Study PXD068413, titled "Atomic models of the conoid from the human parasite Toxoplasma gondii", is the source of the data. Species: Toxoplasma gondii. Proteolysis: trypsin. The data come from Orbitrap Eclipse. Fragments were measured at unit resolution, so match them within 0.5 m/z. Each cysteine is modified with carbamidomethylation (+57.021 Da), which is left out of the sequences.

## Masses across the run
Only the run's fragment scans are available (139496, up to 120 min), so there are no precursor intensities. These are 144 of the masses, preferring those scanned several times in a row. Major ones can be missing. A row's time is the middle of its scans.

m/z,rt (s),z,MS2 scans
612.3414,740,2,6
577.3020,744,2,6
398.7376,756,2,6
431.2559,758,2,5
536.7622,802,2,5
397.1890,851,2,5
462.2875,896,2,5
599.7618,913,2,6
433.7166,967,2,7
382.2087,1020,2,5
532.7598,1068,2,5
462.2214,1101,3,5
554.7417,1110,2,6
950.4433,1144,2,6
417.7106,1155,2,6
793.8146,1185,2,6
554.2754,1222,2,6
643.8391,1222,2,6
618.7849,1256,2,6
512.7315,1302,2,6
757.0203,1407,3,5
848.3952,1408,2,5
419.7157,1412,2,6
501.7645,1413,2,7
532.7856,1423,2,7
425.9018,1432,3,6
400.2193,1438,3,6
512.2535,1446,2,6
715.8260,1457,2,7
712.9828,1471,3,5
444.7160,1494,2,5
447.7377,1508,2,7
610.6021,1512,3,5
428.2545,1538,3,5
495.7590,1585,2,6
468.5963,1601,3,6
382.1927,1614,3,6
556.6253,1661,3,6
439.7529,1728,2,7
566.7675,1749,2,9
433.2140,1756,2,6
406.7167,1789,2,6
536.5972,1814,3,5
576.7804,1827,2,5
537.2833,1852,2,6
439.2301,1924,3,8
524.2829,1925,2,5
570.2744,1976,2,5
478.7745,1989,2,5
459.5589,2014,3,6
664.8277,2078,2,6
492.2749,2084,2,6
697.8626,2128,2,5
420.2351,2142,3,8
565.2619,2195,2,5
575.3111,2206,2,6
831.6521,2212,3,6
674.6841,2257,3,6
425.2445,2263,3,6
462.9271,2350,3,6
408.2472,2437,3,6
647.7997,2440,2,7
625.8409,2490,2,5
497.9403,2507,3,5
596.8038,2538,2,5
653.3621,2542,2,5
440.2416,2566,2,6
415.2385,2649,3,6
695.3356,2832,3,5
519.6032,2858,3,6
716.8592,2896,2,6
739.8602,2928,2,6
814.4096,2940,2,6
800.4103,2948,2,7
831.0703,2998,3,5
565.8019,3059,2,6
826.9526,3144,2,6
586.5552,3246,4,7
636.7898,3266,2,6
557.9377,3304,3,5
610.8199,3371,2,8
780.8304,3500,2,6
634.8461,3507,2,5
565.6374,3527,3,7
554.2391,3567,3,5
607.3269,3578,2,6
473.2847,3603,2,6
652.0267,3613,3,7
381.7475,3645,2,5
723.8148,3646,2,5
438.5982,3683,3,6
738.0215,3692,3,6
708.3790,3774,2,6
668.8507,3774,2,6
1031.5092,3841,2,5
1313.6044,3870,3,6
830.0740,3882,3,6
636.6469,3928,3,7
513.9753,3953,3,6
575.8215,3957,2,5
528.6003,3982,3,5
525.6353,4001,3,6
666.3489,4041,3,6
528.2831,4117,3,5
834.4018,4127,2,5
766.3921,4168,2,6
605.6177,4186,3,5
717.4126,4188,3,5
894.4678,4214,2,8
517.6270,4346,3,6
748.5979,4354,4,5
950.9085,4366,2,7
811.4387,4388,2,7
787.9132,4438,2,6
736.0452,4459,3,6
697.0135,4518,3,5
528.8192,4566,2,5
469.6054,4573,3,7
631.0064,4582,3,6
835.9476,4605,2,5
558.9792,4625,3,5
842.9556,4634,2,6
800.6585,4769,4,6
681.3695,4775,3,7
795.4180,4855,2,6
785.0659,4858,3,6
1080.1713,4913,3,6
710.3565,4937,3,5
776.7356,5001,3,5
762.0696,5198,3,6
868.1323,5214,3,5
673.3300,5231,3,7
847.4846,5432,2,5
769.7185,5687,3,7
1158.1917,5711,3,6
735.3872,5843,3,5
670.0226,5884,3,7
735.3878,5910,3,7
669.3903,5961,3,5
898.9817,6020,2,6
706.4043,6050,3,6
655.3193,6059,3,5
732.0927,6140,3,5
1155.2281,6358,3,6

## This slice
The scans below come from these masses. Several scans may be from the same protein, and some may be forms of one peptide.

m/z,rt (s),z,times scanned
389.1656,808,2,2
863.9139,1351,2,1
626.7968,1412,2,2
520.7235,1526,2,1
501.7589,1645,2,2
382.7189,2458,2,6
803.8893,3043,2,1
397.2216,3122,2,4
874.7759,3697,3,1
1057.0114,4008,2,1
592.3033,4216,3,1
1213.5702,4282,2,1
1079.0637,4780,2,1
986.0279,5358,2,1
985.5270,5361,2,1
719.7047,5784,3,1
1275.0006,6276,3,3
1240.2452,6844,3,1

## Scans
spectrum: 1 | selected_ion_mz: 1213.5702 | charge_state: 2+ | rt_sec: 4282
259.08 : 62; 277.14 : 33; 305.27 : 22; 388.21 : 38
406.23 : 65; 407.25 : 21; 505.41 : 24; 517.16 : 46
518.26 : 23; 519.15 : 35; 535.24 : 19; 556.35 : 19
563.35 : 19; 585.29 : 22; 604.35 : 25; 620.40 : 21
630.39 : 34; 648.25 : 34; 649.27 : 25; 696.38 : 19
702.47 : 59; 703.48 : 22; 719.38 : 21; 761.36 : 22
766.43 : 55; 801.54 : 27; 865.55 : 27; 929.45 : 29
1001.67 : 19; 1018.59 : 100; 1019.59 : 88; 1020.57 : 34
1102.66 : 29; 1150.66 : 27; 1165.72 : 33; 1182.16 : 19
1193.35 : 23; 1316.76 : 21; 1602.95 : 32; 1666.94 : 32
Candidate peptides:
* EM[Oxidation]EELISQATLM[Oxidation]PSDDVVTSAK | secure
From: Sodium/hydrogen exchanger NHE2 (TGME49_299060, A0A125YQE3)
Annotated peaks: 259.08: b2-H2O | 277.14: b2 | 305.27: y3 | 388.21: b3-H2O | 406.23: b3 or y4 | 505.41: y5 | 517.16: b4-H2O | 535.24: b4 | 604.35: y6 | 620.40: a5 | 630.39: b5-H2O | 648.25: b5 | 702.47: y7-NH3 | 703.48: y7-NH3 iso1 | 719.38: y7 | 761.36: b6 | 1001.67: y10-NH3 | 1018.59: y10 | 1165.72: y11

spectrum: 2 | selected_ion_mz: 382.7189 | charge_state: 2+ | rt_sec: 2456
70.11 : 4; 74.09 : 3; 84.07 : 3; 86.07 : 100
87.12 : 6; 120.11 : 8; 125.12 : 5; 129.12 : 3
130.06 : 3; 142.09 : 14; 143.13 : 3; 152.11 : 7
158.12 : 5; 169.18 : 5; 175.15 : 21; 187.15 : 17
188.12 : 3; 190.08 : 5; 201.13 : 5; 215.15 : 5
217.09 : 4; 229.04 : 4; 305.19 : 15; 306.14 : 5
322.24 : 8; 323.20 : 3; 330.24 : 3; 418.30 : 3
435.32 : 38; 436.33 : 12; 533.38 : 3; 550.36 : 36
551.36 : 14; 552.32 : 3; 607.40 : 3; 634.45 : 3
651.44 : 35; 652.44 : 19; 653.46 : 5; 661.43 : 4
Candidate peptides: not identified

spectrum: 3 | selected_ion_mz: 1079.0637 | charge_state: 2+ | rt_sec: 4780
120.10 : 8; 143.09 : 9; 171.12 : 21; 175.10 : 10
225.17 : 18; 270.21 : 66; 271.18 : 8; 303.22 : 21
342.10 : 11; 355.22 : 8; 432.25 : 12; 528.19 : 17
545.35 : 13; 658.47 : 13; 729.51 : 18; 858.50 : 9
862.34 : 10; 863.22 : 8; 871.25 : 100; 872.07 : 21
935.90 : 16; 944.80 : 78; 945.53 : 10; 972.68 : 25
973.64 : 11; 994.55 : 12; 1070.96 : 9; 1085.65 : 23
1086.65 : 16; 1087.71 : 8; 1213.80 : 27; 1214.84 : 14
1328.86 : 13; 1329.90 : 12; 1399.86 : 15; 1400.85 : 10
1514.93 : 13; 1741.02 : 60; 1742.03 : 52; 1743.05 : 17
Candidate peptides:
* GLVFPEDADKLNEALIEQR | secure
From: Sodium/hydrogen exchanger NHE2 (TGME49_299060, A0A125YQE3)
Annotated peaks: 120.10: Imm-F | 143.09: a2 | 171.12: b2 | 175.10: y1 | 270.21: b3 | 303.22: y2 | 432.25: y3 | 545.35: y4 | 658.47: y5 | 729.51: y6 | 858.50: y7 | 871.25: y15++ | 944.80: y16++ | 972.68: y8 | 973.64: y8 iso1 | 1070.96: p-NH3++ | 1085.65: y9 | 1086.65: y9 iso1 | 1213.80: y10 | 1214.84: y10 iso1 | 1328.86: y11 | 1329.90: y11 iso1 | 1399.86: y12 | 1400.85: y12 iso1 | 1514.93: y13 | 1741.02: y15 | 1742.03: y15 iso1

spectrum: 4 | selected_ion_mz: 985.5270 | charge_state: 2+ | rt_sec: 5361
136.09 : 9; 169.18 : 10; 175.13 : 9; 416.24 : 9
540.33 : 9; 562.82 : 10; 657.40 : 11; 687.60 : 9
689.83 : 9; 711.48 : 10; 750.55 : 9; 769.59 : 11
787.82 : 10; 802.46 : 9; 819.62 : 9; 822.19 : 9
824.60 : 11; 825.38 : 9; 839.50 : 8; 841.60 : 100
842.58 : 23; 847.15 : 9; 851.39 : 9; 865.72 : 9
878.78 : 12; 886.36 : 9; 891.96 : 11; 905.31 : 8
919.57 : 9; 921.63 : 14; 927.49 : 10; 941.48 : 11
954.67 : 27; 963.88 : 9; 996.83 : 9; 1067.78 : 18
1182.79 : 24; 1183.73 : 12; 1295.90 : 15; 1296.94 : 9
Candidate peptides:
* VSEETELDLLPSQLAIGR | probable
From: Ribosomal protein L9, N-terminal domain-containing protein (TGME49_214870, S8G4D4)
Annotated peaks: 169.18: b2-H2O | 175.13: y1 | 416.24: y4 | 657.40: b6-H2O or y6 | 824.60: y8-NH3 | 841.60: y8 | 842.58: y8 iso1 | 954.67: y9 | 1067.78: y10 | 1182.79: y11 | 1183.73: y11 iso1 | 1295.90: y12 | 1296.94: y12 iso1

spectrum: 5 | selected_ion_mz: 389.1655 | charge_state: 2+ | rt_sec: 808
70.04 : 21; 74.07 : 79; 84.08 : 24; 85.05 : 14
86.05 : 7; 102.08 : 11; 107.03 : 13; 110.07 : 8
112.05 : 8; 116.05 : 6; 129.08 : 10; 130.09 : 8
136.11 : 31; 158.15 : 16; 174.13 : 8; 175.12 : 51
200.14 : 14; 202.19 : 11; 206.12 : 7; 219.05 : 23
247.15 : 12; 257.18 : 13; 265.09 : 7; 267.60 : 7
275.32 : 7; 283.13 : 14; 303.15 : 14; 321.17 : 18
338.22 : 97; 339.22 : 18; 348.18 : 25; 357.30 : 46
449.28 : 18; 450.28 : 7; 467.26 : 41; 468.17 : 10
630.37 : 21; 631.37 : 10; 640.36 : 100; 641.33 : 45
Candidate peptides: unknown

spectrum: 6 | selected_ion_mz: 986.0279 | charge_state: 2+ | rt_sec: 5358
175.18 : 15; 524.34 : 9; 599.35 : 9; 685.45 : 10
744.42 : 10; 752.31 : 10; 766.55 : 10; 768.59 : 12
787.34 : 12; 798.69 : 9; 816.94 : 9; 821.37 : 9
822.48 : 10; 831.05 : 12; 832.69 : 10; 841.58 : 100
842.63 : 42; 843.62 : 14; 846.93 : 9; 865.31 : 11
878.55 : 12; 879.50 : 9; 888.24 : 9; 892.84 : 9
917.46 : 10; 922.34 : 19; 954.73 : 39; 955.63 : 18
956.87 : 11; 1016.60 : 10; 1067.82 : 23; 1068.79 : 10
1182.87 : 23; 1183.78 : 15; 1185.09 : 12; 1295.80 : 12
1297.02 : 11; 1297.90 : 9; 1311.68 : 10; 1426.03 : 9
Candidate peptides:
* VSEETELDLLPSQLAIGR via the M+1 peak | probable
From: Ribosomal protein L9, N-terminal domain-containing protein (TGME49_214870, S8G4D4)
Annotated peaks: 175.18: y1 | 744.42: y7 | 841.58: y8 | 842.63: y8 iso1 | 892.84: y16++ | 954.73: y9 | 955.63: y9 iso1 | 1016.60: b9 | 1067.82: y10 | 1068.79: y10 iso1 | 1182.87: y11 | 1183.78: y11 iso1 | 1295.80: y12

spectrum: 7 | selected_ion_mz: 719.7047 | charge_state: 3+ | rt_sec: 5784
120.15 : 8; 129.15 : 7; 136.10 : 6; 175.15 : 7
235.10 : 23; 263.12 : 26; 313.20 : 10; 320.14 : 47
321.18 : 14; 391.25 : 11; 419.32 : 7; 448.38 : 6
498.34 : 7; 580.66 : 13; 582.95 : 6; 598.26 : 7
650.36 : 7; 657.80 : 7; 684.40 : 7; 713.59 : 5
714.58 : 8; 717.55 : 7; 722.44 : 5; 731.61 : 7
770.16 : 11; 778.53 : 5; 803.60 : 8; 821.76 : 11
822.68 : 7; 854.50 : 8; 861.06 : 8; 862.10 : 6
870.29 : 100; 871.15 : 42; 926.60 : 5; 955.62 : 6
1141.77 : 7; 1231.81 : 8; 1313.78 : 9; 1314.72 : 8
Candidate peptides:
* DFGVPSQLGDWTHGLVSTIK | secure
From: Sodium/hydrogen exchanger NHE2 (TGME49_299060, A0A125YQE3)
Annotated peaks: 120.15: Imm-F | 129.15: y1-H2O | 235.10: a2 | 263.12: b2 | 320.14: b3 | 391.25: a4 | 419.32: b4 | 448.38: y4 | 498.34: b5-H2O | 580.66: y16+++ | 717.55: y7 | 821.76: y15++ | 854.50: y8 | 861.06: y16-H2O++ | 870.29: y16++ | 955.62: y9 | 1141.77: y10 | 1313.78: y12 | 1314.72: y12 iso1

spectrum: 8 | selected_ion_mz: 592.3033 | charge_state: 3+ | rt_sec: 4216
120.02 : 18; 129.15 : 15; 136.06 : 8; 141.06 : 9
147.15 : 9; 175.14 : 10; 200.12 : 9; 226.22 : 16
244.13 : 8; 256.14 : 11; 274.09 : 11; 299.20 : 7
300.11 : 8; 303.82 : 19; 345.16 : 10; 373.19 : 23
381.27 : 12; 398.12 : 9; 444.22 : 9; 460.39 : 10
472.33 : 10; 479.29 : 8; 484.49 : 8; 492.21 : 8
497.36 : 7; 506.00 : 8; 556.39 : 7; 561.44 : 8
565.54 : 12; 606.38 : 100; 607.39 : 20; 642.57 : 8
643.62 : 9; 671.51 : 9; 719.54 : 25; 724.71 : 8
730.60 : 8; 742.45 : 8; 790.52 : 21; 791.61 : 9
Candidate peptides:
* GTDVVQAANEALPQFSK | secure
From: Sodium/hydrogen exchanger NHE2 (TGME49_299060, A0A125YQE3)
Annotated peaks: 120.02: Imm-F | 129.15: y1-H2O | 141.06: b2-H2O | 147.15: y1 | 256.14: b3-H2O | 274.09: b3 | 303.82: y5++ | 373.19: b4 | 381.27: y3 | 460.39: y8++ | 472.33: b5 | 484.49: b10-H2O++ | 492.21: y4-NH3 | 606.38: y5 | 607.39: y5 iso1 | 671.51: b7 | 719.54: y6 | 742.45: b8 | 790.52: y7 | 791.61: y7 iso1

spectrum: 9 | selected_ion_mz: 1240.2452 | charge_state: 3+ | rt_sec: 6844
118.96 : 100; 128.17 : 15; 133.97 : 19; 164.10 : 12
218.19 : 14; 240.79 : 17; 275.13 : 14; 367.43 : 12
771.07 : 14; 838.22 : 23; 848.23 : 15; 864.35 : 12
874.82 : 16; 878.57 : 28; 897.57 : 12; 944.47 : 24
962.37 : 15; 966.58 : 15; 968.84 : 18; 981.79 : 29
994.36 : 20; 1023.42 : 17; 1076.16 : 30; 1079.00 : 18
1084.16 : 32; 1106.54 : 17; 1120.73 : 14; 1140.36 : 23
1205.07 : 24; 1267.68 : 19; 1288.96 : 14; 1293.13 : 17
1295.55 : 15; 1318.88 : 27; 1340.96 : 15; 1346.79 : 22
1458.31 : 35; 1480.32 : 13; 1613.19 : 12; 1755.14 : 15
Candidate peptides: unknown

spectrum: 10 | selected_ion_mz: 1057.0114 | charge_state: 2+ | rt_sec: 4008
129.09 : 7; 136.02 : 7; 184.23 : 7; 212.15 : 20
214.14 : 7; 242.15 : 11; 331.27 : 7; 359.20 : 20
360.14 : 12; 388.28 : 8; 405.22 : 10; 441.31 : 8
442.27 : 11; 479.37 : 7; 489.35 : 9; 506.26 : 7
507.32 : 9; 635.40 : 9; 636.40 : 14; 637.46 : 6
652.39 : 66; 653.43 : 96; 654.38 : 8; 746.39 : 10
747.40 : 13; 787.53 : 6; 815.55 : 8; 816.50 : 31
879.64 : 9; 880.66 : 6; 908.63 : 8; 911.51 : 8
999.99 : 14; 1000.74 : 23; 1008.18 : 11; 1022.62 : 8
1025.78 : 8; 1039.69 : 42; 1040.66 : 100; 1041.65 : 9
Candidate peptides:
* NPPSCENWNVQAQVTGLAK | probable
From: Sodium/hydrogen exchanger NHE2 (TGME49_299060, A0A125YQE3)
Annotated peaks: 129.09: y1-H2O | 184.23: a2 | 212.15: b2 | 331.27: y3 | 388.28: y4 | 489.35: y5 | 787.53: y8 | 999.99: y18++

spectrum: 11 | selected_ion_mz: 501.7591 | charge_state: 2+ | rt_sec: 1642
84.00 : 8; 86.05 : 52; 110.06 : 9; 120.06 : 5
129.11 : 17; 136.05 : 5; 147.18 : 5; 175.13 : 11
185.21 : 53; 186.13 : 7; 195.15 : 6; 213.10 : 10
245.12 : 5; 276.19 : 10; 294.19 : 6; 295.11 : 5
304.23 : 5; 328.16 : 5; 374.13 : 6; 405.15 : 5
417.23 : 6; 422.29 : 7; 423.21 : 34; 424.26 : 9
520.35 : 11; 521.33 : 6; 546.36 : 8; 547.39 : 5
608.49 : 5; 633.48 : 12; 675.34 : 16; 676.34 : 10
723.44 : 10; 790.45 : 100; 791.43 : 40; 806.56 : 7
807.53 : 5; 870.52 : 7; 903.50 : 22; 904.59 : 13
Candidate peptides:
* VLDEEIER | secure
From: Sodium/hydrogen exchanger NHE2 (TGME49_299060, A0A125YQE3)
Annotated peaks: 86.05: Imm-L/I | 175.13: y1 | 185.21: a2 | 195.15: b2-H2O | 213.10: b2 | 304.23: y2 | 328.16: b3 | 417.23: y3 | 546.36: y4 | 675.34: y5 | 790.45: y6 | 791.43: y6 iso1 | 903.50: y7 | 904.59: y7 iso1

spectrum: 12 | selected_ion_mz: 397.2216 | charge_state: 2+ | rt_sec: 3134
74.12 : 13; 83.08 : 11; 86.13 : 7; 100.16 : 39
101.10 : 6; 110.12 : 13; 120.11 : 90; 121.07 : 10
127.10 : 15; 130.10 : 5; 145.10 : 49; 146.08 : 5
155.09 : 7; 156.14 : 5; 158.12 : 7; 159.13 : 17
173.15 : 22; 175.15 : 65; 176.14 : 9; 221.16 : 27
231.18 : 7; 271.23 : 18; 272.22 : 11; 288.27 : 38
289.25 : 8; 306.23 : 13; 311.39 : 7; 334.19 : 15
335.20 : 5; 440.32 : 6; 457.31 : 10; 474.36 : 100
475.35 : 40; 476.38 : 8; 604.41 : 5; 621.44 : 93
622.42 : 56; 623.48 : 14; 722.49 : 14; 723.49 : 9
Candidate peptides: unknown

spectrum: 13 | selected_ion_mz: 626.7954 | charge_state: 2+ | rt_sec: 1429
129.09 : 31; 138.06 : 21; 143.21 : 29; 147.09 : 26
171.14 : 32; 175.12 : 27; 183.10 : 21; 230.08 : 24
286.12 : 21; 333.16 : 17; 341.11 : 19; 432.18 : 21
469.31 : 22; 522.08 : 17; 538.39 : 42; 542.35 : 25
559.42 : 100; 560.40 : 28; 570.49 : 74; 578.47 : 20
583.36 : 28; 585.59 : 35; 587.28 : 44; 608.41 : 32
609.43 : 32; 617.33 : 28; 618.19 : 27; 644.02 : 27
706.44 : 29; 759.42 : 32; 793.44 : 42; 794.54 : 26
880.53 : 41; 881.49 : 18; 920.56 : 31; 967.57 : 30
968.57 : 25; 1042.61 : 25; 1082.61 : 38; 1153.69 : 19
Candidate peptides:
* VADSSSFPETGR | secure
From: SNARE domain-containing protein (TGME49_204060, S8GE00)
Annotated peaks: 143.21: a2 | 171.14: b2 | 175.12: y1 | 286.12: b3 | 333.16: y3 | 559.42: y5 | 560.40: y5 iso1 | 706.44: y6 | 793.44: y7 | 794.54: y7 iso1 | 880.53: y8 | 881.49: y8 iso1 | 920.56: b9 | 967.57: y9 | 1082.61: y10 | 1153.69: y11

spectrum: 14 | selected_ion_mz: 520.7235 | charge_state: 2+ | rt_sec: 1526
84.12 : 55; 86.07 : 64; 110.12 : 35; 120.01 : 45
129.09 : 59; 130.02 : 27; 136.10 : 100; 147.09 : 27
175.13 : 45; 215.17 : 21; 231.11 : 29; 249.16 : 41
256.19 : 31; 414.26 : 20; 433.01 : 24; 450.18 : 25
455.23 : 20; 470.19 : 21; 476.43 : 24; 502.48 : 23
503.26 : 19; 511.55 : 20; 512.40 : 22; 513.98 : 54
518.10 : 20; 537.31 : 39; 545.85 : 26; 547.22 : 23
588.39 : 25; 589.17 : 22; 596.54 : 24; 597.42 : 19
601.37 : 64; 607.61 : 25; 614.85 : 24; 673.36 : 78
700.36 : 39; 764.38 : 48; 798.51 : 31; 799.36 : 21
Candidate peptides:
* EFYSGM[Oxidation]YK | favoured
From: Sodium/hydrogen exchanger NHE2 (TGME49_299060, A0A125YQE3), if the peptide is right
Annotated peaks: 120.01: Imm-F | 129.09: y1-H2O | 136.10: Imm-Y | 147.09: y1 | 249.16: a2 | 511.55: p-H2O++ | 513.98: y4 | 601.37: y5 | 764.38: y6

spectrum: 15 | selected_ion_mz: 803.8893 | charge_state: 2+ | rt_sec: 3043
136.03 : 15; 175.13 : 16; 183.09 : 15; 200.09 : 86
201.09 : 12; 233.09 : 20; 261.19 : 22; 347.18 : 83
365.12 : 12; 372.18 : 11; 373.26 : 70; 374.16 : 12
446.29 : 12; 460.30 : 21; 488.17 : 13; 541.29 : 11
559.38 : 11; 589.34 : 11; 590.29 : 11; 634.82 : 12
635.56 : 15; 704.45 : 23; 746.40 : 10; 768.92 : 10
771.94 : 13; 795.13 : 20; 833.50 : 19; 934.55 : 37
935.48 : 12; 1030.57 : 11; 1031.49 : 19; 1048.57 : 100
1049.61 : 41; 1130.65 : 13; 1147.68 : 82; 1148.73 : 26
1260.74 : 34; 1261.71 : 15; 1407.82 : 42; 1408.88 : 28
Candidate peptides:
* AQFLVNTEDTDPTR | secure
From: Ribosomal protein L9, N-terminal domain-containing protein (TGME49_214870, S8G4D4)
Annotated peaks: 175.13: y1 | 183.09: b2-NH3 | 200.09: b2 | 347.18: b3 | 373.26: y3 | 374.16: y3 iso1 | 460.30: b4 | 541.29: b5-H2O | 559.38: b5 | 589.34: y5 | 704.45: y6 | 795.13: p-H2O++ | 833.50: y7 | 934.55: y8 | 935.48: y8 iso1 | 1030.57: y9-H2O | 1031.49: y9-NH3 | 1048.57: y9 | 1049.61: y9 iso1 | 1130.65: y10-NH3 | 1147.68: y10 | 1148.73: y10 iso1 | 1260.74: y11 | 1261.71: y11 iso1 | 1407.82: y12 | 1408.88: y12 iso1

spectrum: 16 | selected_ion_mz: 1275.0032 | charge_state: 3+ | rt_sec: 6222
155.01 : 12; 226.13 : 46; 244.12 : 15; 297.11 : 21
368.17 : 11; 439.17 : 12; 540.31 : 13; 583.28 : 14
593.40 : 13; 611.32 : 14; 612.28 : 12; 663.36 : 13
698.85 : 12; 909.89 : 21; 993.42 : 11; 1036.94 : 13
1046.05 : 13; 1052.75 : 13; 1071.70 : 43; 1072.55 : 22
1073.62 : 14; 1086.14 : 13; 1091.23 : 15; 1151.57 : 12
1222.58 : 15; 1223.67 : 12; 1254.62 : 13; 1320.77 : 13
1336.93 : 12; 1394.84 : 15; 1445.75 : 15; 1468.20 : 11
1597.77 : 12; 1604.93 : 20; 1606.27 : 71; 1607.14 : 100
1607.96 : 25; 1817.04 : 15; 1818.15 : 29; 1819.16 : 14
Candidate peptides: unassigned

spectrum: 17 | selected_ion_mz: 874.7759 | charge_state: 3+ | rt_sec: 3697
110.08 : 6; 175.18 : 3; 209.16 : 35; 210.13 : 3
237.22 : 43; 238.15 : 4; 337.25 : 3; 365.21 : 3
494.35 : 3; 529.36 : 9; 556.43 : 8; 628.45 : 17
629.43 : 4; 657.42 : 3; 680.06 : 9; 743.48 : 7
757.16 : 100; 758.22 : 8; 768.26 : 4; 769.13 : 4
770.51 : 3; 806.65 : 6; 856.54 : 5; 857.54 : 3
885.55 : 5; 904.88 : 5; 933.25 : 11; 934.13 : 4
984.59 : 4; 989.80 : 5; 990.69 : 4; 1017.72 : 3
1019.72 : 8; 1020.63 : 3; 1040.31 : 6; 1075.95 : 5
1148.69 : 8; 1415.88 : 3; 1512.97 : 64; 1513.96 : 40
Candidate peptides:
* SGLSQATIGSGELSETSPAGHVPGVGAR | probable
From: SNARE domain-containing protein (TGME49_204060, S8GE00)
Annotated peaks: 110.08: Imm-H | 175.18: y1 | 237.22: b5++ | 556.43: y6 | 628.45: b7-NH3 | 629.43: b7-NH3 iso1 | 768.26: y16++ | 885.55: b10-NH3 | 904.88: y19++ | 933.25: y20++ | 984.59: b21++ | 989.80: y21++ | 1017.72: y11 | 1040.31: y22++ | 1075.95: y23++

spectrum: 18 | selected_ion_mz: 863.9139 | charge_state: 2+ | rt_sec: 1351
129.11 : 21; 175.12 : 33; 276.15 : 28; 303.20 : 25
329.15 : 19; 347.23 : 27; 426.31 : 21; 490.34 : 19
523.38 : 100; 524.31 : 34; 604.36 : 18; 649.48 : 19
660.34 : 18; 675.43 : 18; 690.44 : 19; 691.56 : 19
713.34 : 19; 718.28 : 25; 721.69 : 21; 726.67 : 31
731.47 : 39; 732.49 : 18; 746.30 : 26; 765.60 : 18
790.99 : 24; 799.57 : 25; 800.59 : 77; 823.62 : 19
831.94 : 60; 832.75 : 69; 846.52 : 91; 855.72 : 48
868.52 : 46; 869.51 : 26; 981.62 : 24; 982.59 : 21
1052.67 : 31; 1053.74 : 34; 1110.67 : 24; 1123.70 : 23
Candidate peptides:
* M[Oxidation]QAEQAALHAEVEQR | secure
From: TLC domain-containing protein (TGME49_243760, S8GPK0)
Annotated peaks: 175.12: y1 | 276.15: b2 | 303.20: y2 | 329.15: b3-H2O | 347.23: b3 | 604.36: b5 | 660.34: y5 | 675.43: b6 | 726.67: y13++ | 731.47: y6 | 732.49: y6 iso1 | 746.30: b7 | 868.52: y7 | 869.51: y7 iso1 | 981.62: y8 | 1052.67: y9 | 1123.70: y10

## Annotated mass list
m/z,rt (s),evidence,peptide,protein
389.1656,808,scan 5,unlabelled,-
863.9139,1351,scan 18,M[Oxidation]QAEQAALHAEVEQR,TLC domain-containing protein (S8GPK0)
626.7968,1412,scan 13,VADSSSFPETGR,SNARE domain-containing protein (S8GE00)
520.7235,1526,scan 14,EFYSGM[Oxidation]YK (uncertain),"Sodium/hydrogen exchanger NHE2 (A0A125YQE3), if the peptide is right"
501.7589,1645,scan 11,VLDEEIER,Sodium/hydrogen exchanger NHE2 (A0A125YQE3)
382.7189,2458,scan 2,unlabelled,-
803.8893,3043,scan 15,AQFLVNTEDTDPTR,"Ribosomal protein L9, N-terminal domain-containing protein (S8G4D4)"
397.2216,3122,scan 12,unlabelled,-
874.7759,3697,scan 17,SGLSQATIGSGELSETSPAGHVPGVGAR,SNARE domain-containing protein (S8GE00)
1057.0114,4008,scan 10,NPPSCENWNVQAQVTGLAK,Sodium/hydrogen exchanger NHE2 (A0A125YQE3)
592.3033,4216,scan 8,GTDVVQAANEALPQFSK,Sodium/hydrogen exchanger NHE2 (A0A125YQE3)
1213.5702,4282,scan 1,EM[Oxidation]EELISQATLM[Oxidation]PSDDVVTSAK,Sodium/hydrogen exchanger NHE2 (A0A125YQE3)
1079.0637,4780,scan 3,GLVFPEDADKLNEALIEQR,Sodium/hydrogen exchanger NHE2 (A0A125YQE3)
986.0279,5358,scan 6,VSEETELDLLPSQLAIGR via the M+1 peak,"Ribosomal protein L9, N-terminal domain-containing protein (S8G4D4)"
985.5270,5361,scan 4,VSEETELDLLPSQLAIGR,"Ribosomal protein L9, N-terminal domain-containing protein (S8G4D4)"
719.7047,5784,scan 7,DFGVPSQLGDWTHGLVSTIK,Sodium/hydrogen exchanger NHE2 (A0A125YQE3)
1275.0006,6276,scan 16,unlabelled,-
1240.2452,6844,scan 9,unlabelled,-

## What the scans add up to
- Scans 1, 3, 7, 8, 10 and 11: 6 peptides of Sodium/hydrogen exchanger NHE2 (TGME49_299060, A0A125YQE3). These scans cover residues 491-507, 529-547, 552-571, 735-756 and 789-815 of its 823 residues. Scan 14 may belong here too.
- Scans 4, 6 and 15: 2 peptides of Ribosomal protein L9, N-terminal domain-containing protein (TGME49_214870, S8G4D4). These scans cover residues 349-362 and 377-394 of its 492 residues.
- Scans 13 and 17: 2 peptides of SNARE domain-containing protein (TGME49_204060, S8GE00). These scans cover residues 162-173 and 423-450 of its 494 residues.